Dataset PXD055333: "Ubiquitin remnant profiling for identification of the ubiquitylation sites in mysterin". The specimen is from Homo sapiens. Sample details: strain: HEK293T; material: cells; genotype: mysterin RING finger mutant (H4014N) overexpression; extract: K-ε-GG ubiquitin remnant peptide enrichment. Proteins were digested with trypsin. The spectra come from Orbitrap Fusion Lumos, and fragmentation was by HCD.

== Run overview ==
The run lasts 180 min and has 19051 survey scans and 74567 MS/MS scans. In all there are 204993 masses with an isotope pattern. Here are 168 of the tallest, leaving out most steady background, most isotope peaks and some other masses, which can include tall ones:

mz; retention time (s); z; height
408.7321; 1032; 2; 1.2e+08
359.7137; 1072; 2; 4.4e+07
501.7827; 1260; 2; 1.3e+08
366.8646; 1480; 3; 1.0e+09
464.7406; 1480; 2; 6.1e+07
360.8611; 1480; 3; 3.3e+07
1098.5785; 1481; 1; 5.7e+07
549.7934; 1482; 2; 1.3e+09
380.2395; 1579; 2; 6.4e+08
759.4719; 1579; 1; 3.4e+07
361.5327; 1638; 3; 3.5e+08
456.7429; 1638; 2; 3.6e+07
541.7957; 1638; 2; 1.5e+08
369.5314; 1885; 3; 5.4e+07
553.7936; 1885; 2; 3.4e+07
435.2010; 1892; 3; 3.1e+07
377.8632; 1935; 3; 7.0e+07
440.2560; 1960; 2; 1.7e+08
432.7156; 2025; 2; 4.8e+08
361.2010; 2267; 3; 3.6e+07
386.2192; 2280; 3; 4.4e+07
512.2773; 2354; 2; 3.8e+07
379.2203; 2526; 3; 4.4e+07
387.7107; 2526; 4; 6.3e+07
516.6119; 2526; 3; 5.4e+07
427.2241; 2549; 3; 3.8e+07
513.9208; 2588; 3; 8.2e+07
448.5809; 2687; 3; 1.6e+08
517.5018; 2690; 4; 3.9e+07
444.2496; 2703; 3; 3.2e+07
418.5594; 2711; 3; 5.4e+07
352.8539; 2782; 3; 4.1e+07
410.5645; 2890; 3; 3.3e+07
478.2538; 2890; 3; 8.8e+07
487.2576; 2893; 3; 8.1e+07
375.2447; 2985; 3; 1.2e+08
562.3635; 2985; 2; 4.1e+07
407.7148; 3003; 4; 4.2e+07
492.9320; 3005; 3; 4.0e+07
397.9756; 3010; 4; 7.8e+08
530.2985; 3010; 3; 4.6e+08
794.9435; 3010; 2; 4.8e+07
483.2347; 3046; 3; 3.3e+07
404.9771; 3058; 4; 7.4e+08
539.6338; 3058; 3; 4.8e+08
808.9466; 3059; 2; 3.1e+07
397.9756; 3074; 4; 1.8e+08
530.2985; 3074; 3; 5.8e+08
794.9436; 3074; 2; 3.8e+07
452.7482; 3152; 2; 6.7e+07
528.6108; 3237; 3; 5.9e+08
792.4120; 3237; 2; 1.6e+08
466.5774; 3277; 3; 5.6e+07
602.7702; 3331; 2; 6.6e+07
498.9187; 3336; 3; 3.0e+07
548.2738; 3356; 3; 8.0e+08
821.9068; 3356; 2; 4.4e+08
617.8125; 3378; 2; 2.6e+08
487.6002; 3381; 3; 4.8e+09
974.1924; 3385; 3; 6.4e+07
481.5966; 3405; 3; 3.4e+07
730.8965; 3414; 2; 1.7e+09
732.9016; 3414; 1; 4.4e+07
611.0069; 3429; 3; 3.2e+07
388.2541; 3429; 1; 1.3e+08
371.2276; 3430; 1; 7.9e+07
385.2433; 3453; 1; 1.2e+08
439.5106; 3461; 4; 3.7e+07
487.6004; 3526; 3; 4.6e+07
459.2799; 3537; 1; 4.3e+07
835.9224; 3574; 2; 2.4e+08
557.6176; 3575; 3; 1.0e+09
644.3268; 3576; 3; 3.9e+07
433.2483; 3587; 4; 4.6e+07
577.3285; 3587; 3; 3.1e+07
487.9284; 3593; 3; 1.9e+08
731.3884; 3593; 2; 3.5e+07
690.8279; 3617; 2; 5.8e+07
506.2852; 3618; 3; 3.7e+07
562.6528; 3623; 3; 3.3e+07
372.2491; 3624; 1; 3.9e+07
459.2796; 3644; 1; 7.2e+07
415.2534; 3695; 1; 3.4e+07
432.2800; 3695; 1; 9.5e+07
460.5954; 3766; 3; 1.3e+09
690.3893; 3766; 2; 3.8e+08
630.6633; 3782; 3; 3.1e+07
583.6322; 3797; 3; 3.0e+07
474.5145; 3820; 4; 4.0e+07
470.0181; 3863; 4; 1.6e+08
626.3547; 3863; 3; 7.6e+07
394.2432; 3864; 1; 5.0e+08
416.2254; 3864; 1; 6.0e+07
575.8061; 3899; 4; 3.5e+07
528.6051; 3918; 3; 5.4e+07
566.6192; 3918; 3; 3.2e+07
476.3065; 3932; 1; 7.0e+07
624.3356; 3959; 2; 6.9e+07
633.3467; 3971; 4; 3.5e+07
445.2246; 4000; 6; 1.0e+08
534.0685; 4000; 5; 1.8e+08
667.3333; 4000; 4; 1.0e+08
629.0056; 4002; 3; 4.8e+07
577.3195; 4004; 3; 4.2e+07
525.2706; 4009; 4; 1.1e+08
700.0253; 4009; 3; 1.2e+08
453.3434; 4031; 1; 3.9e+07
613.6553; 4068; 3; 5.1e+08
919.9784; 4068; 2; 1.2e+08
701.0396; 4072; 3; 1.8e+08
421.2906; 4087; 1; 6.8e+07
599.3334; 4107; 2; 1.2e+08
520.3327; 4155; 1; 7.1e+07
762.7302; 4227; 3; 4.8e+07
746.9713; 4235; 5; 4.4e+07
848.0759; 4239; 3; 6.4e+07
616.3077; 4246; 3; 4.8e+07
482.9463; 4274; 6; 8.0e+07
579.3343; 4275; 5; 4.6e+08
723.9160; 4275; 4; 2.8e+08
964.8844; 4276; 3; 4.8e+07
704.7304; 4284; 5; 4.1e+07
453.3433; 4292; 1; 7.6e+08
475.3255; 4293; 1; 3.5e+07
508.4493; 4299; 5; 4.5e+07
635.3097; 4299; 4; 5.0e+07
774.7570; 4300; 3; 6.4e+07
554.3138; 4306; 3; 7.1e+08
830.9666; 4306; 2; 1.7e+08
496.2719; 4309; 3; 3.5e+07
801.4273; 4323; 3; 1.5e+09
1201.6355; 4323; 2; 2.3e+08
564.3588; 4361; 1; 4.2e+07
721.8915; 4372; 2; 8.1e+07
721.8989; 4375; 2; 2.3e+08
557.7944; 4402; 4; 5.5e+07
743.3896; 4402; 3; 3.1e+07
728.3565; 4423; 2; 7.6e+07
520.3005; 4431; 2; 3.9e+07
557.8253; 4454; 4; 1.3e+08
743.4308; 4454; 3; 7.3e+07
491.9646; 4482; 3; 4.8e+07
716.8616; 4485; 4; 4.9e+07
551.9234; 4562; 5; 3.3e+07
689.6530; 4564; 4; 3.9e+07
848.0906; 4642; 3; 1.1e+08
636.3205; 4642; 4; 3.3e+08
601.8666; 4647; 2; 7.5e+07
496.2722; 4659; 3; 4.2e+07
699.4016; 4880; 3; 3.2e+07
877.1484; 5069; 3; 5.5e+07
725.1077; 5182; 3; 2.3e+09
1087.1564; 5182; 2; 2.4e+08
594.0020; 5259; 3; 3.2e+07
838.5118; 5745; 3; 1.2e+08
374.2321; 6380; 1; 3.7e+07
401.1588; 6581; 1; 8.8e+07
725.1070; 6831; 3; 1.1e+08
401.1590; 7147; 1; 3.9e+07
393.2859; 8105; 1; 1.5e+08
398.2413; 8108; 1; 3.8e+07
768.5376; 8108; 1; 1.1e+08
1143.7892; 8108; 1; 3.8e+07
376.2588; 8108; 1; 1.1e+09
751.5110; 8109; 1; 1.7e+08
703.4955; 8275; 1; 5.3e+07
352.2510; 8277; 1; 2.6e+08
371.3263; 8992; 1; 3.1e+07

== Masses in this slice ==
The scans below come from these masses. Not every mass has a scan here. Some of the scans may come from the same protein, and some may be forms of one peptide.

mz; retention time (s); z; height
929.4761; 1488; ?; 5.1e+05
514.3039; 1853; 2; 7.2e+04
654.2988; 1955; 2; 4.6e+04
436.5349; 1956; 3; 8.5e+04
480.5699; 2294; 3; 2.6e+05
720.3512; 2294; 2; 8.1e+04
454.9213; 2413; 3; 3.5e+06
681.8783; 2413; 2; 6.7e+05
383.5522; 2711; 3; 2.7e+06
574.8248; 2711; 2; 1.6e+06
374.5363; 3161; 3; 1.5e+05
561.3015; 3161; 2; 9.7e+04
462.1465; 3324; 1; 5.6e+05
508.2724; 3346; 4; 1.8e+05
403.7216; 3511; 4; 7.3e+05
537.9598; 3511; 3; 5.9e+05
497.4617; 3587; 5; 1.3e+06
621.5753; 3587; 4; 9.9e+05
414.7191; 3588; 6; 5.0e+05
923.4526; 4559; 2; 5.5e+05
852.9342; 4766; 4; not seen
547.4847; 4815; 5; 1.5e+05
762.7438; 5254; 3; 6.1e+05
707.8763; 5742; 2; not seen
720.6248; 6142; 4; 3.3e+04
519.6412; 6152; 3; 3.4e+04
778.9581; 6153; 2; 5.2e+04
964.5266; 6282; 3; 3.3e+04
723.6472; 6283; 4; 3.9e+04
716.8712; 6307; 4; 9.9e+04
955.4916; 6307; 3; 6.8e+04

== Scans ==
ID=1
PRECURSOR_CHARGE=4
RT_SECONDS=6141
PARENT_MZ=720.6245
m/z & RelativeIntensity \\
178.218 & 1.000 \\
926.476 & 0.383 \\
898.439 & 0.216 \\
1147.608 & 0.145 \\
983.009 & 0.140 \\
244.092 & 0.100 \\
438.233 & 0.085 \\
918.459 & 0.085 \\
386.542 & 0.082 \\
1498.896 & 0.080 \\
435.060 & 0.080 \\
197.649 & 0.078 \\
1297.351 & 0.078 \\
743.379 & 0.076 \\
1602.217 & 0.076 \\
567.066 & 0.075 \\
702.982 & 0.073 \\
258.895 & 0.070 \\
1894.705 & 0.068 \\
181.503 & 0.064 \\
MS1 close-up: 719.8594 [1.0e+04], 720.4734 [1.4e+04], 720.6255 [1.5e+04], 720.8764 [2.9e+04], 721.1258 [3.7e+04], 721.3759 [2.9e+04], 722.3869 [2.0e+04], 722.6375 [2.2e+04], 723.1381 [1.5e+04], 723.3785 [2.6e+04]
Peak assignments:
* 898.439 = y8
* 926.476 = y15++
* 983.009 = y16++ +L
* 244.092 = b2 +EN
* 438.233 = b4-H2O
Plausible peptides:
1) ENVIMSQILPC[Carbamidomethyl]IK[GG]ELVSDANQHVK (60%)
2) another sequence or form (40%)
Source protein: Serine/threonine-protein phosphatase 2A 65 kDa regulatory subunit A alpha isoform (PPP2R1A, P30153), if the peptide is right

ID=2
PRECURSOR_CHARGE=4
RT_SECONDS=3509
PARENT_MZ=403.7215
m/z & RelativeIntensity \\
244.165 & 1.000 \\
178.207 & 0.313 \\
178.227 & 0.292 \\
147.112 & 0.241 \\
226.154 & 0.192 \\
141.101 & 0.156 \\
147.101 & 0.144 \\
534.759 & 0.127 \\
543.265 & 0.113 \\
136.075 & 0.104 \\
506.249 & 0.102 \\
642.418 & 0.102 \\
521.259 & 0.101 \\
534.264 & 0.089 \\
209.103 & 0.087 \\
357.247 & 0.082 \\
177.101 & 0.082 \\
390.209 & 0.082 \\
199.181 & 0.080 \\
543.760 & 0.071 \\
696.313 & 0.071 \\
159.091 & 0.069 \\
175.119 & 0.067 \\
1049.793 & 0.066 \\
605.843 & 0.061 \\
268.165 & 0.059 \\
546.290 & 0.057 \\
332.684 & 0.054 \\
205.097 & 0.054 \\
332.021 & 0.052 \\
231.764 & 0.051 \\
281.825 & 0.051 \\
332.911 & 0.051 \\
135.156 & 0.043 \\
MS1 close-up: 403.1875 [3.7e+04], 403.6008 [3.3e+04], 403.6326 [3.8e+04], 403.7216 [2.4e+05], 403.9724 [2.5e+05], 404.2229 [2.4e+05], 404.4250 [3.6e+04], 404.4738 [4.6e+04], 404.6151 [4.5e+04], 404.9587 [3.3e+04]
Peak assignments:
* 147.112 = y1 +K
* 244.165 = y2 +P
* 357.247 = y3 +I
* 642.418 = y6 +ATI
* 205.097 = b2 +FG
* 226.154 = y2-H2O
* 177.101 = a2
* 159.091 = immonium W
Plausible peptides:
1) FGK[GG]EWAHATIIPK (99%)
Source protein: Serine/threonine-protein phosphatase 2A 65 kDa regulatory subunit A alpha isoform (PPP2R1A, P30153)

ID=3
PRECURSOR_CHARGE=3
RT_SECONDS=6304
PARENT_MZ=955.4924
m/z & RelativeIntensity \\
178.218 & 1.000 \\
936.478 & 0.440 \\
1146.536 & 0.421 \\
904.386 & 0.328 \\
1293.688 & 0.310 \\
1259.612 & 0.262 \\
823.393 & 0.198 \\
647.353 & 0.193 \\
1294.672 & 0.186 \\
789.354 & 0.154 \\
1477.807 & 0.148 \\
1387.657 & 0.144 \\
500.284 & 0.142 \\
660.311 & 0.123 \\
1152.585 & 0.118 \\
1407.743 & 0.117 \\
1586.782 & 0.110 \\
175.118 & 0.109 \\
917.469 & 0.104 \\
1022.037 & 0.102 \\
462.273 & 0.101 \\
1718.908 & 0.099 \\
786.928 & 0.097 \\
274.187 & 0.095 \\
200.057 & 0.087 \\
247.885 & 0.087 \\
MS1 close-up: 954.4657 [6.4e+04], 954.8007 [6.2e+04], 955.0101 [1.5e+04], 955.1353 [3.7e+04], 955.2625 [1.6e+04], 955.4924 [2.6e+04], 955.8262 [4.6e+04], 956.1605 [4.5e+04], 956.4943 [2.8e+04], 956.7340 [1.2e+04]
Peak assignments:
* 175.118 = y1 +R
* 274.187 = y2 +V
* 500.284 = y4 +PE
* 660.311 = y5 +C[Carbamidomethyl]
* 789.354 = y6 +E
* 904.386 = y7 +D
* 1146.536 = y8 +K[GG]
* 1259.612 = y9 +L
* 1387.657 = y10 +Q
* 823.393 = b7
* 936.478 = b8 +L
* 1293.688 = b11 +PLF
* 647.353 = b11++
* 1477.807 = b13 +LA
Plausible peptides:
1) DNTIEHLLPLFLAQLK[GG]DEC[Carbamidomethyl]PEVR (99%)
Source protein: Serine/threonine-protein phosphatase 2A 65 kDa regulatory subunit A alpha isoform (PPP2R1A, P30153)

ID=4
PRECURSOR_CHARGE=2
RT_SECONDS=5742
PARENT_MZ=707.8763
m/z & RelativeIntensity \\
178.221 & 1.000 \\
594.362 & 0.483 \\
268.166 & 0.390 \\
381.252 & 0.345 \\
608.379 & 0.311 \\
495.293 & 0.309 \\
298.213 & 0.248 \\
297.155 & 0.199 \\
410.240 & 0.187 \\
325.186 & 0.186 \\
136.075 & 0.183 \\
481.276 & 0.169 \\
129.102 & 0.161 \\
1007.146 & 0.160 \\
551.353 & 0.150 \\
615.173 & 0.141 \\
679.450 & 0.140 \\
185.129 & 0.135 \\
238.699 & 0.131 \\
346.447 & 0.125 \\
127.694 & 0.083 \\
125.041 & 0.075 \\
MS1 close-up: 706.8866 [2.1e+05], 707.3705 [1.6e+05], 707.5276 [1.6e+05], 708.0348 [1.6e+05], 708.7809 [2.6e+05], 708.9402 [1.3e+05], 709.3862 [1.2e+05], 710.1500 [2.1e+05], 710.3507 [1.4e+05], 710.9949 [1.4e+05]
Peak assignments: -
Plausible peptides: no confident match

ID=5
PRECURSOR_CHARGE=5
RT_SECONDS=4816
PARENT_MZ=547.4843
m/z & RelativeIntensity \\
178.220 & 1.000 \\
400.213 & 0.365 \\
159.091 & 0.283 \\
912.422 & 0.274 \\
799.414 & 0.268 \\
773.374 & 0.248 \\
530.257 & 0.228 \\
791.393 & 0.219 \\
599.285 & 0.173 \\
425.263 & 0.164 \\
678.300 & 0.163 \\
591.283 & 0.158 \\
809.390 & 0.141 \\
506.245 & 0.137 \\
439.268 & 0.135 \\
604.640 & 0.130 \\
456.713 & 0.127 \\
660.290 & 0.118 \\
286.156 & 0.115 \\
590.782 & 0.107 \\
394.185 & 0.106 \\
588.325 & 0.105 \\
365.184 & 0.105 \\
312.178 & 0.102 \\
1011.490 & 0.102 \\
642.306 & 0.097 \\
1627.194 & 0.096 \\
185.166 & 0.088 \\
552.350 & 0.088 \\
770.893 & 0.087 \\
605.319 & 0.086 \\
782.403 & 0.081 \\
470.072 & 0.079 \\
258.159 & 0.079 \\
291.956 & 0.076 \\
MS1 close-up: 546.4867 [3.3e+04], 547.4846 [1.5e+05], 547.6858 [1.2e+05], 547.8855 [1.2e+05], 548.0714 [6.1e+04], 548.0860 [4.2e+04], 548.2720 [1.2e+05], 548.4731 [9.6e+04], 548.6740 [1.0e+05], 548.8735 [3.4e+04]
Peak assignments:
* 312.178 = y2 +HR
* 425.263 = y3 +L
* 588.325 = y4 +Y
* 799.414 = y6 +PN
* 400.213 = y6++
* 604.640 = y15+++
* 809.390 = b7
* 286.156 = y4-NH3++
* 782.403 = y6-NH3
* 678.300 = b6-H2O
* 791.393 = b7-H2O
* 439.268 = int(PK[GG]V)
* 552.350 = int(IPK[GG]V)
* 159.091 = immonium W
Plausible peptides:
1) EWAHATIIPK[GG]VLAMSGDPNYLHR (90%)
Source protein: Serine/threonine-protein phosphatase 2A 65 kDa regulatory subunit A alpha isoform (PPP2R1A, P30153)

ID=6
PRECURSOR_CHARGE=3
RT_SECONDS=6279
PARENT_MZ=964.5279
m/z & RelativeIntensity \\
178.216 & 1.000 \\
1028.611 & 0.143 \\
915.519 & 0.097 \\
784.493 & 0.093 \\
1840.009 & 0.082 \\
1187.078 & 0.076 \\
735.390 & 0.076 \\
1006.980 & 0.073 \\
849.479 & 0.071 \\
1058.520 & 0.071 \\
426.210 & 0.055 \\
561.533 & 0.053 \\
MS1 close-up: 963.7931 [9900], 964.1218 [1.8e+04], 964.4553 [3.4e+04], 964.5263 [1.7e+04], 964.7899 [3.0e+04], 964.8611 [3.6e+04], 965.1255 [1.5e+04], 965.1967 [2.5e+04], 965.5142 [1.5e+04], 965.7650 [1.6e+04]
Peak assignments:
* 784.493 = y8
* 915.519 = y9 +M
* 1028.611 = y10 +I
Plausible peptides:
1) ELVSDANQHVK[GG]SALASVIMGLSPILGK (60%)
2) another sequence or form (40%)
Source protein: Serine/threonine-protein phosphatase 2A 65 kDa regulatory subunit A alpha isoform (PPP2R1A, P30153), if the peptide is right

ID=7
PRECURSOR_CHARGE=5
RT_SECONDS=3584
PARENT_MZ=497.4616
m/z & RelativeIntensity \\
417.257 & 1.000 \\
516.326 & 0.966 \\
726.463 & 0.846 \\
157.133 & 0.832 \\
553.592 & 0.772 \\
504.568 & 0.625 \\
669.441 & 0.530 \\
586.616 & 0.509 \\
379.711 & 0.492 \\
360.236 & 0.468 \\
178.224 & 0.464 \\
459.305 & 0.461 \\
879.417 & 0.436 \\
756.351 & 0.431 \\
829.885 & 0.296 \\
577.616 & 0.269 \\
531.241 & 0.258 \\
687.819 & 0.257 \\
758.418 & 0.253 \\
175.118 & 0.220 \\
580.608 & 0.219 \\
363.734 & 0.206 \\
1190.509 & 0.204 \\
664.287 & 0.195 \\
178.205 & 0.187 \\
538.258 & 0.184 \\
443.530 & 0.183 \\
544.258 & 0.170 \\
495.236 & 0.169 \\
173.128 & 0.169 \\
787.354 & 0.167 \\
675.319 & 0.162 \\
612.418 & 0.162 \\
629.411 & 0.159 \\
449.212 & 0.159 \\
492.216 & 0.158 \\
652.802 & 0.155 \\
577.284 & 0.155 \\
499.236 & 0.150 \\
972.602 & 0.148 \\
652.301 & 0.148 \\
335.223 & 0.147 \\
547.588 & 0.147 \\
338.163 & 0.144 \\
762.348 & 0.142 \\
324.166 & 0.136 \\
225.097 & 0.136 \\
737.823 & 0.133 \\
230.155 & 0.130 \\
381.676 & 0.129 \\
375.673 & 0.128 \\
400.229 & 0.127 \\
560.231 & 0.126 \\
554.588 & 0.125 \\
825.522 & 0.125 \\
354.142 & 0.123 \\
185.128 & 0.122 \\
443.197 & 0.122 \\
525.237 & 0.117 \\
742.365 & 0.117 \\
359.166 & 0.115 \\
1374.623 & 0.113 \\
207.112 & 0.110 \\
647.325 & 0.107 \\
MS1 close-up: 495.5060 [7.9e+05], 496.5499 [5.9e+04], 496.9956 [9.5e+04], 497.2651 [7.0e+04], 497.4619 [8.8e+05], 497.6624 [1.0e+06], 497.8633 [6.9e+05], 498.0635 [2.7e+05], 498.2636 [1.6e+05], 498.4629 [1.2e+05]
Peak assignments:
* 175.118 = y1 +R
* 417.257 = y2 +K[GG]
* 516.326 = y3 +V
* 629.411 = y4 +L
* 726.463 = y5 +P
* 363.734 = y5++
* 825.522 = y6 +V
* 972.602 = y7 +F
* 185.128 = b2 +AI
* 538.258 = b5 +SHE
* 675.319 = b6 +H
* 338.163 = b6++
* 762.348 = b7 +S
* 381.676 = b7++
* 531.241 = b10++ +PSD
* 652.301 = b12++ +LE
* 1374.623 = b13 +A
* 687.819 = b13++
* 756.351 = b14++ +H
* 504.568 = b14+++
* 829.885 = b15++ +F
* 553.592 = b15+++
* 879.417 = b16++ +V
* 586.616 = b16+++
* 400.229 = y2-NH3
* 157.133 = a2
* 647.325 = a6
* 225.097 = int(SH)
* 354.142 = int(SHE)
* 652.802 = b12++ M+1
Plausible peptides:
1) AISHEHSPSDLEAHFVPLVK[GG]R (99%)
Source protein: Serine/threonine-protein phosphatase 2A 65 kDa regulatory subunit A alpha isoform (PPP2R1A, P30153)

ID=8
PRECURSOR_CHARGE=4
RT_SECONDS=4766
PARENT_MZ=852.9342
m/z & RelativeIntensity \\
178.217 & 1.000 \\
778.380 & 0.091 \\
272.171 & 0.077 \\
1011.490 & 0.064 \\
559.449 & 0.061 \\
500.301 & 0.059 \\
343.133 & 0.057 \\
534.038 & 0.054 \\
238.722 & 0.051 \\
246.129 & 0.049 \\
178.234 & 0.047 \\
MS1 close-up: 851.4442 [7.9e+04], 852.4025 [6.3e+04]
Peak assignments:
* 272.171 = y2 +PR
Plausible peptides:
1) VDYIIIKPLPGYSC[Carbamidomethyl]DM[Oxidation]KSSFSK[GG]YWKPR (20%)
2) VDYIIIKPLPGYSC[Carbamidomethyl]DM[Oxidation]K[GG]SSFSKYWKPR (15%)
3) VDYIIIK[GG]PLPGYSC[Carbamidomethyl]DM[Oxidation]KSSFSKYWKPR (10%)
4) VDYIIIKPLPGYSC[Carbamidomethyl]DM[Oxidation]KSSFSKYWK[GG]PR (10%)
5) another sequence or form (45%)
Localization is not certain.
Source protein: Glycerophosphocholine phosphodiesterase GPCPD1 (GPCPD1, Q9NPB8), if the peptide is right

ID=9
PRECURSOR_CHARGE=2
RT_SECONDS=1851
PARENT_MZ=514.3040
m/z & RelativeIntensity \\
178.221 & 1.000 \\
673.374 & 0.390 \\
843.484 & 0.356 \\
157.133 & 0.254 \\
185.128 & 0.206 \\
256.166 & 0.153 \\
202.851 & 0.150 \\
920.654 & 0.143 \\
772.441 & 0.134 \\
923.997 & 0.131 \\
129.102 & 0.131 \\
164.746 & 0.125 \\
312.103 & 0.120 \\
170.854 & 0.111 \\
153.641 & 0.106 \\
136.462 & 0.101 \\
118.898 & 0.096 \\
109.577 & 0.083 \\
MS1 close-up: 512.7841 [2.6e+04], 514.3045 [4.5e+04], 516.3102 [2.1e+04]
Peak assignments:
* 673.374 = y4
* 772.441 = y5 +V
* 843.484 = y6 +A
* 185.128 = b2 +AL
* 256.166 = b3 +A
* 157.133 = a2
Plausible peptides:
1) ALAVK[GG]QQR (90%)
Source protein: S-adenosyl-L-methionine-dependent tRNA 4-demethylwyosine synthase TYW1 (TYW1, Q9NV66) (or a close relative)

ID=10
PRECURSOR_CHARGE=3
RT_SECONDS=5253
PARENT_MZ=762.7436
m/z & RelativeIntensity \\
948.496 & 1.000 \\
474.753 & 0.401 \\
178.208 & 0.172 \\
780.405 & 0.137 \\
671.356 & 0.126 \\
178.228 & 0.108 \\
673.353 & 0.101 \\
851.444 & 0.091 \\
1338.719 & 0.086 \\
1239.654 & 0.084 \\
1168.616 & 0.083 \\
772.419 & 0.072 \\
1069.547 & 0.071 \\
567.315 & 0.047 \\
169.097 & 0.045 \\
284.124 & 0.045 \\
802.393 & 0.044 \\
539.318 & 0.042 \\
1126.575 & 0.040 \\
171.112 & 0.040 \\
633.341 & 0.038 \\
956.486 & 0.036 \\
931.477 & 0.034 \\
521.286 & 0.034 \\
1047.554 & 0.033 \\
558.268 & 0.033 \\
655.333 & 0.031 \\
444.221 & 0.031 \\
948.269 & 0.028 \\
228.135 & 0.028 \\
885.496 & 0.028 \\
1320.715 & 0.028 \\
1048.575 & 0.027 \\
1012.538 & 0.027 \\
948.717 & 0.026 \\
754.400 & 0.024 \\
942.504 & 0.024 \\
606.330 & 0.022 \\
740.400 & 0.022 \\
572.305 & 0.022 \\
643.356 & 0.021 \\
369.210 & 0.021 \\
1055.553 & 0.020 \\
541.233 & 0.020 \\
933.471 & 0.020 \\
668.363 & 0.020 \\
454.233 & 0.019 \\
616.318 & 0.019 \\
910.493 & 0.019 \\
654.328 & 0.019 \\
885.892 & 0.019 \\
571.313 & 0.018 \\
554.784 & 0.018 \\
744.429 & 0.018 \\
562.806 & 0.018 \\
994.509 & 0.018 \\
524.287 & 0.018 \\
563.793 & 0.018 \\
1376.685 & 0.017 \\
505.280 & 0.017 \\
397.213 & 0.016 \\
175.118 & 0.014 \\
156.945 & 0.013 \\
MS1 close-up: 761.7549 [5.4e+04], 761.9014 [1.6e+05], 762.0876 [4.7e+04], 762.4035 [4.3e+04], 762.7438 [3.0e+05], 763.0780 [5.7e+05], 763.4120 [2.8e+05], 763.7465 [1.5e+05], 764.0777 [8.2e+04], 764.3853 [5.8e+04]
Peak assignments:
* 505.280 = y4
* 633.341 = y5 +Q
* 780.405 = y6 +F
* 851.444 = y7 +A
* 948.496 = y8 +P
* 474.753 = y8++
* 1047.554 = y9 +V
* 524.287 = y9++
* 171.112 = b2 +AV
* 228.135 = b3 +G
* 454.233 = b5 +PE
* 567.315 = b6 +I
* 668.363 = b7 +T
* 910.493 = b8 +K[GG]
* 1126.575 = b10 +TD
* 563.793 = b10++
* 1239.654 = b11 +L
* 1338.719 = b12 +V
* 616.318 = y5-NH3
* 931.477 = y8-NH3
* 994.509 = b9-NH3
* 554.784 = b10-H2O++
* 1320.715 = b12-H2O
* 539.318 = a6
* 169.097 = int(PA)
* 284.124 = int(GPE)
* 444.221 = int(PAFQ)
* 558.268 = int(PAFQN)
* 572.305 = int(K[GG]TDL)
* 671.356 = int(PAFQNL)
Plausible peptides:
1) AVGPEITK[GG]TDLVPAFQNLMK (99%)
Source protein: Serine/threonine-protein phosphatase 2A 65 kDa regulatory subunit A alpha isoform (PPP2R1A, P30153)

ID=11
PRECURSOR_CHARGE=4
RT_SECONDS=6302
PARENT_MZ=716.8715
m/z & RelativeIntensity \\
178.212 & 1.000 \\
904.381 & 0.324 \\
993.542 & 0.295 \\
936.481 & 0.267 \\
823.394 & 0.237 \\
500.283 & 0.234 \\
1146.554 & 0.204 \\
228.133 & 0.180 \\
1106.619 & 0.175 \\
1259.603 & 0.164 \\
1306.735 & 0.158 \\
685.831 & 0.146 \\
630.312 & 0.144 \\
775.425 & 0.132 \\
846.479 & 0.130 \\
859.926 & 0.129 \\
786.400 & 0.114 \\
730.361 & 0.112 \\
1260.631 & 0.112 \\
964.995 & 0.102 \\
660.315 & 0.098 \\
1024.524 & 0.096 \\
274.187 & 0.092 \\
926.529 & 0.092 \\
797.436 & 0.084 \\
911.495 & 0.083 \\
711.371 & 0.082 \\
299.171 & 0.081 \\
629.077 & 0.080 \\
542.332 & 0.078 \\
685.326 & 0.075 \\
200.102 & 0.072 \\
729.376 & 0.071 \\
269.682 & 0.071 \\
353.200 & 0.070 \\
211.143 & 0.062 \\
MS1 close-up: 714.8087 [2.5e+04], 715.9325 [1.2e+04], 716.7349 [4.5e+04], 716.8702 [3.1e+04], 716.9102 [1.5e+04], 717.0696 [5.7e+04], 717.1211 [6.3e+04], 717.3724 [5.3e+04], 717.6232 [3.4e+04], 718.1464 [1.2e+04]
The same neutral mass as scan 3, at another charge and at about the same time. The peaks in common include scan 3's b7, b8, y2, y4, y5, y7 and y9.
Peak assignments:
* 274.187 = y2 +VR
* 500.283 = y4 +PE
* 660.315 = y5 +C[Carbamidomethyl]
* 904.381 = y7 +DE
* 1259.603 = y9 +LK[GG]
* 630.312 = y9++
* 786.400 = y12++ +LAQ
* 859.926 = y13++ +F
* 964.995 = y15++ +PL
* 823.394 = b7
* 936.481 = b8 +L
* 685.326 = y10-H2O++
* 685.831 = y10-NH3++
* 542.332 = int(PLFLA)
Plausible peptides:
1) DNTIEHLLPLFLAQLK[GG]DEC[Carbamidomethyl]PEVR (90%)
Source protein: Serine/threonine-protein phosphatase 2A 65 kDa regulatory subunit A alpha isoform (PPP2R1A, P30153)

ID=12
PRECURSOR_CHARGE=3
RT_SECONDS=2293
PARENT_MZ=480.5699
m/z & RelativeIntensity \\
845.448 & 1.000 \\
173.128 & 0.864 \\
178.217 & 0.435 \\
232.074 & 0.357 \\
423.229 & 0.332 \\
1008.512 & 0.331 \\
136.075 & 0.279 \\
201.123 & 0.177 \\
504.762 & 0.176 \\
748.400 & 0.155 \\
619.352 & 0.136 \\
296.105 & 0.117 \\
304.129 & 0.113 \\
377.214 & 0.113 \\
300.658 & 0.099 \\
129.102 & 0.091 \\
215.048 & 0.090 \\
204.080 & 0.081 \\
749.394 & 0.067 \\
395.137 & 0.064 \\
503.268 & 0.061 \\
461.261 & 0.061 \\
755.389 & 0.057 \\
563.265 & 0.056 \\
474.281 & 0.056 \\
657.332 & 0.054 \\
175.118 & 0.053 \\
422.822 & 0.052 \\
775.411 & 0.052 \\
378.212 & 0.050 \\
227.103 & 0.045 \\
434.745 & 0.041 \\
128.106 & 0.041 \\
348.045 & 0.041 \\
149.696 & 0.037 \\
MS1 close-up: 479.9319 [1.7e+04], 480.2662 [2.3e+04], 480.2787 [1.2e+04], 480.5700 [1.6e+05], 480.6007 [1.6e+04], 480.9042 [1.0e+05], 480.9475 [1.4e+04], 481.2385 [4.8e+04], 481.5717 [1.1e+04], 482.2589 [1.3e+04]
Peak assignments:
* 175.118 = y1 +R
* 377.214 = y3 +TT
* 619.352 = y4 +K[GG]
* 748.400 = y5 +E
* 845.448 = y6 +P
* 423.229 = y6++
* 1008.512 = y7 +Y
* 504.762 = y7++
* 201.123 = b2 +TV
* 173.128 = a2
* 204.080 = int(AC[Carbamidomethyl]-CO)
* 227.103 = int(PE)
* 232.074 = int(AC[Carbamidomethyl])
* 395.137 = int(AC[Carbamidomethyl]Y)
* 136.075 = immonium Y
Plausible peptides:
1) TVAC[Carbamidomethyl]YPEK[GG]TTR (99%)
Source protein: Sestrin-2 (SESN2, P58004)

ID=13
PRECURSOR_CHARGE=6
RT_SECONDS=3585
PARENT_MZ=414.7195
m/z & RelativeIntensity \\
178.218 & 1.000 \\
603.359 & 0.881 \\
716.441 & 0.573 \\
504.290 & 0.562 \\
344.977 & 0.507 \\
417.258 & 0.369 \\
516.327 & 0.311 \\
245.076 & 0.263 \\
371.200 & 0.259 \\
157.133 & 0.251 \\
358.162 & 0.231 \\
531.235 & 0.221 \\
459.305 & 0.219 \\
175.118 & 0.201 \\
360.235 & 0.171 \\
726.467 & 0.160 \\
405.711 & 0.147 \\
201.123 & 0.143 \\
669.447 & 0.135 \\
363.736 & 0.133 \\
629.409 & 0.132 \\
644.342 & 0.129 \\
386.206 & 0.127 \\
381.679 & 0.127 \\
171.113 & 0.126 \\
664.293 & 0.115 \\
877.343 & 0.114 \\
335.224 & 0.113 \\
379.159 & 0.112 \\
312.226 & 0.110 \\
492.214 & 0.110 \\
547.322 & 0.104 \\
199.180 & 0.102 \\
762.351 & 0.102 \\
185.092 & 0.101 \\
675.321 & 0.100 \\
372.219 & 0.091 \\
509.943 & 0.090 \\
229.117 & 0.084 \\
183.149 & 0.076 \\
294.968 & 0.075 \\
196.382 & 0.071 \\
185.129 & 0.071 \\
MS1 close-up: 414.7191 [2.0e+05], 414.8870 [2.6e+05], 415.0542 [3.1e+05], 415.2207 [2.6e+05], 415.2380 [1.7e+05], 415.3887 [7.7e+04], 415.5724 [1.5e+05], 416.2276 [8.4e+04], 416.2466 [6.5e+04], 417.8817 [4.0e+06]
Same neutral mass as scan 7, in a different charge state and at about the same time. The peaks in common include scan 7's b7++, b10++, y1, y2, y3, y4, y5 and y5++.
Peak assignments:
* 175.118 = y1 +R
* 417.258 = y2 +K[GG]
* 516.327 = y3 +V
* 629.409 = y4 +L
* 726.467 = y5 +P
* 363.736 = y5++
* 185.129 = b2 +AI
* 675.321 = b6
* 762.351 = b7 +S
* 381.679 = b7++
* 531.235 = b10++ +PSD
* 157.133 = a2
* 358.162 = int(DLE)
Plausible peptides:
1) AISHEHSPSDLEAHFVPLVK[GG]R (90%)
Source protein: Serine/threonine-protein phosphatase 2A 65 kDa regulatory subunit A alpha isoform (PPP2R1A, P30153)

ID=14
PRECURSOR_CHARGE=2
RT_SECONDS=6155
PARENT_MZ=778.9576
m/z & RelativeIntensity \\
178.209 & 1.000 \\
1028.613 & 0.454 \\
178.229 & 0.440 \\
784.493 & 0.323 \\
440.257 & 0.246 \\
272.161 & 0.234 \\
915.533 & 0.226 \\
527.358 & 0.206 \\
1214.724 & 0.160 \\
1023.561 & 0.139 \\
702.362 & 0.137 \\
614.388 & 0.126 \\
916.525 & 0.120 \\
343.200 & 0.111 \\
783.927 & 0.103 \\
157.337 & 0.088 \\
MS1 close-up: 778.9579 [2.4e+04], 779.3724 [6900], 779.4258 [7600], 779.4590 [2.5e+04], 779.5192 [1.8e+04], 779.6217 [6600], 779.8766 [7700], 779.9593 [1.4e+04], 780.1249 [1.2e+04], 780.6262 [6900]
Peak assignments:
* 527.358 = y5
* 614.388 = y6 +S
* 784.493 = y8 +GL
* 915.533 = y9 +M
* 1028.613 = y10 +I
* 1214.724 = y12 +SV
* 272.161 = b3 +SAL
* 343.200 = b4 +A
Plausible peptides:
1) SALASVIMGLSPILGK (90%)
Source protein: Serine/threonine-protein phosphatase 2A 65 kDa regulatory subunit A alpha isoform (PPP2R1A, P30153)

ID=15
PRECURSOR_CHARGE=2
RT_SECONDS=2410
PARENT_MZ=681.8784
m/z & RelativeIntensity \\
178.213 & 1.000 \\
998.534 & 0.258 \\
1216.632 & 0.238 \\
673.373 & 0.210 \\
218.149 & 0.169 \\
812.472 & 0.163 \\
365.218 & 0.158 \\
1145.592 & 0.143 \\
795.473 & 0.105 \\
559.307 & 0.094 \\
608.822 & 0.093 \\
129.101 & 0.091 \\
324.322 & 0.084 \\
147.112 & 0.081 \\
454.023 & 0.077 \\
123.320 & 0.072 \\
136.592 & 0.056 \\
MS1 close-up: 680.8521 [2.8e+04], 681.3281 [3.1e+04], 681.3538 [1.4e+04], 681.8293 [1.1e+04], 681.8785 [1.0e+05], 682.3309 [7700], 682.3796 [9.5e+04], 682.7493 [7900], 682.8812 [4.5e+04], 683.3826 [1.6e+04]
Peak assignments:
* 147.112 = y1 +K
* 218.149 = y2 +A
* 365.218 = y3 +F
* 812.472 = b7
* 998.534 = b9 +GE
* 1145.592 = b10 +F
* 1216.632 = b11 +A
* 608.822 = b11++
* 129.101 = y1-H2O
* 559.307 = y10-H2O++
* 673.373 = p-NH3++
Plausible peptides:
1) RAAASK[GG]LGEFAK (90%)
Source protein: Serine/threonine-protein phosphatase 2A 65 kDa regulatory subunit A alpha isoform (PPP2R1A, P30153) (or a close relative)

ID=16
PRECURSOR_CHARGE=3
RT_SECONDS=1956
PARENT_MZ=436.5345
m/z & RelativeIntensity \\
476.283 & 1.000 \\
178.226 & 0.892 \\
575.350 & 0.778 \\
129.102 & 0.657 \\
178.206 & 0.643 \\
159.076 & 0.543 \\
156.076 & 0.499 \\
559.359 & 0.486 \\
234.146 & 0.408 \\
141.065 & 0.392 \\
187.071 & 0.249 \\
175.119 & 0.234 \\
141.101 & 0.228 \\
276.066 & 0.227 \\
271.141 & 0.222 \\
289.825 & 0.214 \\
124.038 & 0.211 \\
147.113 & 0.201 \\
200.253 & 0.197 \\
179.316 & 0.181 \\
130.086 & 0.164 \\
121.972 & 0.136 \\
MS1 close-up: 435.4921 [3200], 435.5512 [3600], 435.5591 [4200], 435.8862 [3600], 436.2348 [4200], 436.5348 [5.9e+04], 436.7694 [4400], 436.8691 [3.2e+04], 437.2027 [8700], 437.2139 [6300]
Peak assignments:
* 147.113 = y1 +K
* 234.146 = y2 +S
* 476.283 = y3 +K[GG]
* 575.350 = y4 +V
* 187.071 = b2 +GE
* 129.102 = y1-H2O
* 130.086 = y1-NH3
* 159.076 = a2
Plausible peptides:
1) GEGDC[Carbamidomethyl]DVVK[GG]SK (99%)
Source protein: S-adenosyl-L-methionine-dependent tRNA 4-demethylwyosine synthase TYW1 (TYW1, Q9NV66) (or a close relative)

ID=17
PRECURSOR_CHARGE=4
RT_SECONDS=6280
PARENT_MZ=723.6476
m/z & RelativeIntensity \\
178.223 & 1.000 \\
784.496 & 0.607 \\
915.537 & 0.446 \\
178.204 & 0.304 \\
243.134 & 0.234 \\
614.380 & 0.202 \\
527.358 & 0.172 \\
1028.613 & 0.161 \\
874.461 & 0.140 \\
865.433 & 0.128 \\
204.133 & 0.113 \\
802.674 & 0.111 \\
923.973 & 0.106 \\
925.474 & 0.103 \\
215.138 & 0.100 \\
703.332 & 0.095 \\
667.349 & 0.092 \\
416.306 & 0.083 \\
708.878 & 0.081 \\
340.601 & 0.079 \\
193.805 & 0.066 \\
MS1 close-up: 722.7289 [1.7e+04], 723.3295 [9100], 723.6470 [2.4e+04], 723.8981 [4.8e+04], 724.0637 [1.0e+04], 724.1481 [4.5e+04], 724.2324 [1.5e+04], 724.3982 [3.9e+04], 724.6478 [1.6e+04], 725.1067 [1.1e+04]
Against scan 14, the neutral mass is about 1334.66 Da heavier. Shared peaks include that scan's y5, y6, y8, y9 and y10.
Peak assignments:
* 204.133 = y2 +GK
* 527.358 = y5 +PIL
* 614.380 = y6 +S
* 784.496 = y8 +GL
* 915.537 = y9 +M
* 1028.613 = y10 +I
* 243.134 = b2 +EL
* 703.332 = b12-NH3++
* 923.973 = b17-NH3++
* 215.138 = a2
Plausible peptides:
1) ELVSDANQHVK[GG]SALASVIMGLSPILGK (90%)
Source protein: Serine/threonine-protein phosphatase 2A 65 kDa regulatory subunit A alpha isoform (PPP2R1A, P30153)

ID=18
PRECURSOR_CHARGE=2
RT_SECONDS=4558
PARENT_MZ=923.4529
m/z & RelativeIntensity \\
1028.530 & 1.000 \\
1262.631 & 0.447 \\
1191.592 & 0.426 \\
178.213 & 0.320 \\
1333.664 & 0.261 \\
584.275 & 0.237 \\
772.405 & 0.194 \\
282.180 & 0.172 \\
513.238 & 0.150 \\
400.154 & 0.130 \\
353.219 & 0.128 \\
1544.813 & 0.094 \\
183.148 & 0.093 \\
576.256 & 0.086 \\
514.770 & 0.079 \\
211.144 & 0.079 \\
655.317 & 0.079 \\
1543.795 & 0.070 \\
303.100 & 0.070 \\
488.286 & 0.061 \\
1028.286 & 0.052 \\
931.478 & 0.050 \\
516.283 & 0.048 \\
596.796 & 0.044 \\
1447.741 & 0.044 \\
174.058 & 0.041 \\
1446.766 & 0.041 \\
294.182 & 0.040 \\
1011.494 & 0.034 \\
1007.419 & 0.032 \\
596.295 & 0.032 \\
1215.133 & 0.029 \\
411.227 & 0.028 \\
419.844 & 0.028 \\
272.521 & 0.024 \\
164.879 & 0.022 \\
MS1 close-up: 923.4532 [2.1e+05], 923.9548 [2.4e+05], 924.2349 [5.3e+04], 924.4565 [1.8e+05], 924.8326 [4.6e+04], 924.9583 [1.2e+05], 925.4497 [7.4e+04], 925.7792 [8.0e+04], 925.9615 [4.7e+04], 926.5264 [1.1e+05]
Peak assignments:
* 576.256 = y5
* 931.478 = y7 +LK[GG]
* 514.770 = y8++ +P
* 1191.592 = y9 +Y
* 596.295 = y9++
* 1262.631 = y10 +A
* 1333.664 = y11 +A
* 1446.766 = y12 +L
* 1543.795 = y13 +P
* 772.405 = y13++
* 174.058 = b1 +[Acetyl]-M
* 303.100 = b2 +E
* 400.154 = b3 +P
* 513.238 = b4 +L
* 584.275 = b5 +A
* 655.317 = b6 +A
* 1011.494 = y8-NH3
* 183.148 = int(PL-CO)
* 211.144 = int(PL)
* 282.180 = int(PLA)
* 353.219 = int(PLAA)
* 411.227 = int(EPLA)
* 516.283 = int(PLAAY)
* 596.796 = y9++ M+1
Plausible peptides:
1) [Acetyl]-MEPLAAYPLK[GG]C[Carbamidomethyl]SGPR (99%)
Source protein: Probable glutathione peroxidase 8 (GPX8, Q8TED1)

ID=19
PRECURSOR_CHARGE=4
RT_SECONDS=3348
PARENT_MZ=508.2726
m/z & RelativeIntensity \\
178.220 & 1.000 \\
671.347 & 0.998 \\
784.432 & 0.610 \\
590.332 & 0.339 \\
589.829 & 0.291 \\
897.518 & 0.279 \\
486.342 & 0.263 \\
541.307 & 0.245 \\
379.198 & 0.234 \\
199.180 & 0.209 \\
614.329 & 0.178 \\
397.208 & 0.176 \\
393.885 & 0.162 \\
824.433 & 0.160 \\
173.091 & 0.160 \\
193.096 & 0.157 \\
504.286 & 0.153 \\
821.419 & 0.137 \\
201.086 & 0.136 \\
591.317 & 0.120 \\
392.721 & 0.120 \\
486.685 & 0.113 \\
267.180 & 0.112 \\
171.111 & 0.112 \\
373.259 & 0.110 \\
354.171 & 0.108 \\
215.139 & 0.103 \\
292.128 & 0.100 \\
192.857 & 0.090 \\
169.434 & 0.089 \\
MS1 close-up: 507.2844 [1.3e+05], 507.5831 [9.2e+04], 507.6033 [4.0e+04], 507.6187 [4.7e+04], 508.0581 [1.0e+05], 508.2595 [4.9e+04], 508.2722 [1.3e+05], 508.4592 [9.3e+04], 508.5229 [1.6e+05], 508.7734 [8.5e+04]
Peak assignments:
* 614.329 = y6
* 671.347 = y7 +G
* 784.432 = y8 +I
* 392.721 = y8++
* 897.518 = y9 +L
* 201.086 = b2 +EA
* 504.286 = y10-H2O++
* 397.208 = b4-H2O
* 824.433 = b7-H2O
* 173.091 = a2
* 171.111 = int(IG)
* 215.139 = int(LT)
* 292.128 = int(YQ)
Plausible peptides:
1) EALTK[GG]QGYQLIGSHSGVK (90%)
Source protein: S-adenosyl-L-methionine-dependent tRNA 4-demethylwyosine synthase TYW1 (TYW1, Q9NV66)

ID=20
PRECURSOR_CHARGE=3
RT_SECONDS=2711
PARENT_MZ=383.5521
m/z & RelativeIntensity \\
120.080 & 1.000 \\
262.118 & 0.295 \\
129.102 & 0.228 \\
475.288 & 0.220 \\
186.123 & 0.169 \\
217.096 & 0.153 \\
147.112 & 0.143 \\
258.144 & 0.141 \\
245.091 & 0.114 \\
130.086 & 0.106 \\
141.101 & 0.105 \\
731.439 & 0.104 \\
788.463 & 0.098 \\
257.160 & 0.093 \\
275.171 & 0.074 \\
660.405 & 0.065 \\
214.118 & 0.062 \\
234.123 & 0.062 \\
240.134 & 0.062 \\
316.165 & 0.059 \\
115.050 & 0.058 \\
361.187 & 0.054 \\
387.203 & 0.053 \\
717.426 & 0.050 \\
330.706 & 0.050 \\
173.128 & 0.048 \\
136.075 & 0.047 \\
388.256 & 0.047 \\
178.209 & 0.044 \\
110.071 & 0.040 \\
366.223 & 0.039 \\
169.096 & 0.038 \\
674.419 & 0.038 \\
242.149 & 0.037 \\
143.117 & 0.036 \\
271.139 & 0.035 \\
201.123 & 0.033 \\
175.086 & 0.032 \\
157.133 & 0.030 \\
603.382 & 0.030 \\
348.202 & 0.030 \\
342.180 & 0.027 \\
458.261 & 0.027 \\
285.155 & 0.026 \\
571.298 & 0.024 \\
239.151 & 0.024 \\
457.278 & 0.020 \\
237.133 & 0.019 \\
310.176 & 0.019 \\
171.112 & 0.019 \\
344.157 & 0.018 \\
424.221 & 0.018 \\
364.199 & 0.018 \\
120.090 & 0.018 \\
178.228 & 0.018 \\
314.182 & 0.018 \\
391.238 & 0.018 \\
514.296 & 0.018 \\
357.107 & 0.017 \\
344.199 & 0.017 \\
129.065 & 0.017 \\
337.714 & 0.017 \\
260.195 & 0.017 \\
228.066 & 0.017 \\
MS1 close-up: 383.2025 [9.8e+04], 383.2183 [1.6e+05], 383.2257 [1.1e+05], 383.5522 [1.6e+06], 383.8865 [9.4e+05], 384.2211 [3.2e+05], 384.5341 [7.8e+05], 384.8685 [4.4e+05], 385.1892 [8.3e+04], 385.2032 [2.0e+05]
Peak assignments:
* 147.112 = y1 +K
* 275.171 = y2 +Q
* 388.256 = y3 +L
* 475.288 = y4 +S
* 717.426 = y5 +K[GG]
* 788.463 = y6 +A
* 262.118 = b2 +FN
* 361.187 = b3 +V
* 129.102 = y1-H2O
* 130.086 = y1-NH3
* 257.160 = y2-H2O
* 258.144 = y2-NH3
* 457.278 = y4-H2O
* 458.261 = y4-NH3
* 245.091 = b2-NH3
* 344.157 = b3-NH3
* 234.123 = a2
* 143.117 = int(VA-CO)
* 171.112 = int(VA)
* 173.128 = int(SL-CO)
* 186.123 = int(NV-CO)
* 201.123 = int(SL)
* 214.118 = int(NV)
* 242.149 = int(LQ)
* 285.155 = int(NVA)
* 314.182 = int(AK[GG])
* 514.296 = int(AK[GG]SL)
* 120.080 = immonium F
Plausible peptides:
1) FNVAK[GG]SLQK (99%)
Source protein: Serine/threonine-protein phosphatase 2A 65 kDa regulatory subunit A alpha isoform (PPP2R1A, P30153) (or a close relative)

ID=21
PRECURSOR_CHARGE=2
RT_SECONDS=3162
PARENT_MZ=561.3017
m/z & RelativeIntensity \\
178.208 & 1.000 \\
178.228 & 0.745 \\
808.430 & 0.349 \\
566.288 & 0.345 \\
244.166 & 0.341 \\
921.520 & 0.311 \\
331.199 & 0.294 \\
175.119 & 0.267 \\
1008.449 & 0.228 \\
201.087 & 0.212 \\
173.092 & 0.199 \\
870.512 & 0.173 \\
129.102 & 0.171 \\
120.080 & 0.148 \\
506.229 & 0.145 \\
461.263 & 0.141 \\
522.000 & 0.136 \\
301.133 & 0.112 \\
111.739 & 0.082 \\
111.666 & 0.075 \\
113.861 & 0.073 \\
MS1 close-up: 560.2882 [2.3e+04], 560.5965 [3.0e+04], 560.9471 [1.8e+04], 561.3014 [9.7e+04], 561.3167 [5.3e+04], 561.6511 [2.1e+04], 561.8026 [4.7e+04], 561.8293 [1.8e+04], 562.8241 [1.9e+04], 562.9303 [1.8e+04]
Peak assignments:
* 175.119 = y1 +R
* 566.288 = y4 +DYL
* 808.430 = y5 +K[GG]
* 921.520 = y6 +L
* 461.263 = y6++
* 201.087 = b2 +AE
* 173.092 = a2
Plausible peptides:
1) AELK[GG]DYLR (85%)
2) another sequence or form (15%)
Source protein: Sestrin-2 (SESN2, P58004)

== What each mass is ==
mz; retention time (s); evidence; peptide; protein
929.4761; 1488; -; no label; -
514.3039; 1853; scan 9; ALAVK[GG]QQR; TYW1 (or a close relative)
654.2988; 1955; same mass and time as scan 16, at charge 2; GEGDC[Carbamidomethyl]DVVK[GG]SK; TYW1 (or a close relative)
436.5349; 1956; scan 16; GEGDC[Carbamidomethyl]DVVK[GG]SK; TYW1 (or a close relative)
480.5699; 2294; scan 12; TVAC[Carbamidomethyl]YPEK[GG]TTR; SESN2
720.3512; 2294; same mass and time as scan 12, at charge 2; TVAC[Carbamidomethyl]YPEK[GG]TTR; SESN2
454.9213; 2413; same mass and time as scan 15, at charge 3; RAAASK[GG]LGEFAK; PPP2R1A (or a close relative)
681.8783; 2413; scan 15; RAAASK[GG]LGEFAK; PPP2R1A (or a close relative)
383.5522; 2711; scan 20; FNVAK[GG]SLQK; PPP2R1A (or a close relative)
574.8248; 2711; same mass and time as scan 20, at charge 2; FNVAK[GG]SLQK; PPP2R1A (or a close relative)
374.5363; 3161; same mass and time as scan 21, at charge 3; AELK[GG]DYLR; SESN2
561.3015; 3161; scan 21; AELK[GG]DYLR; SESN2
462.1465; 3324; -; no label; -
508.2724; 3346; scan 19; EALTK[GG]QGYQLIGSHSGVK; TYW1
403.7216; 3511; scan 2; FGK[GG]EWAHATIIPK; PPP2R1A
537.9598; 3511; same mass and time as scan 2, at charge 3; FGK[GG]EWAHATIIPK; PPP2R1A
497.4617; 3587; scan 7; AISHEHSPSDLEAHFVPLVK[GG]R; PPP2R1A
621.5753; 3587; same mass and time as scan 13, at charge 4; AISHEHSPSDLEAHFVPLVK[GG]R; PPP2R1A
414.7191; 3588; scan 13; AISHEHSPSDLEAHFVPLVK[GG]R; PPP2R1A
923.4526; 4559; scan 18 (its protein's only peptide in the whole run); [Acetyl]-MEPLAAYPLK[GG]C[Carbamidomethyl]SGPR; GPX8 (rests on one peptide)
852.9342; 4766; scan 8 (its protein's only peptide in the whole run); VDYIIIKPLPGYSC[Carbamidomethyl]DM[Oxidation]KSSFSK[GG]YWKPR (only a guess); GPCPD1, if the peptide is right (rests on one peptide)
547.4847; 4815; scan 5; EWAHATIIPK[GG]VLAMSGDPNYLHR; PPP2R1A
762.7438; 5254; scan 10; AVGPEITK[GG]TDLVPAFQNLMK; PPP2R1A
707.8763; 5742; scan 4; no label; -
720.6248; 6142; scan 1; ENVIMSQILPC[Carbamidomethyl]IK[GG]ELVSDANQHVK (uncertain); PPP2R1A, if the peptide is right
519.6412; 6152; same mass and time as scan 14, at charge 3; SALASVIMGLSPILGK; PPP2R1A
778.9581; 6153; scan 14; SALASVIMGLSPILGK; PPP2R1A
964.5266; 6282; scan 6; ELVSDANQHVK[GG]SALASVIMGLSPILGK (uncertain); PPP2R1A, if the peptide is right
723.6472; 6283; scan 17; ELVSDANQHVK[GG]SALASVIMGLSPILGK; PPP2R1A
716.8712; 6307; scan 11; DNTIEHLLPLFLAQLK[GG]DEC[Carbamidomethyl]PEVR; PPP2R1A
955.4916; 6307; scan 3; DNTIEHLLPLFLAQLK[GG]DEC[Carbamidomethyl]PEVR; PPP2R1A

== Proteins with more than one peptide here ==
- Scans 2, 3, 5, 7, 10, 11, 13, 14, 15, 17 and 20: 9 peptides of Serine/threonine-protein phosphatase 2A 65 kDa regulatory subunit A alpha isoform (PPP2R1A, P30153). These scans cover residues 114-134, 183-194, 273-292, 332-381, 473-498 and 538-546 of its 589 residues. 2 of the peptides could also come from a close relative. Scans 1 and 6 may belong here too.
- Scans 9, 16 and 19: 3 peptides of S-adenosyl-L-methionine-dependent tRNA 4-demethylwyosine synthase TYW1 (TYW1, Q9NV66). These scans cover residues 211-221, 362-379 and 562-569 of its 732 residues. 2 of the peptides could also come from a close relative.
- Scans 12 and 21: 2 peptides of Sestrin-2 (SESN2, P58004). These scans cover residues 10-17 and 427-437 of its 480 residues.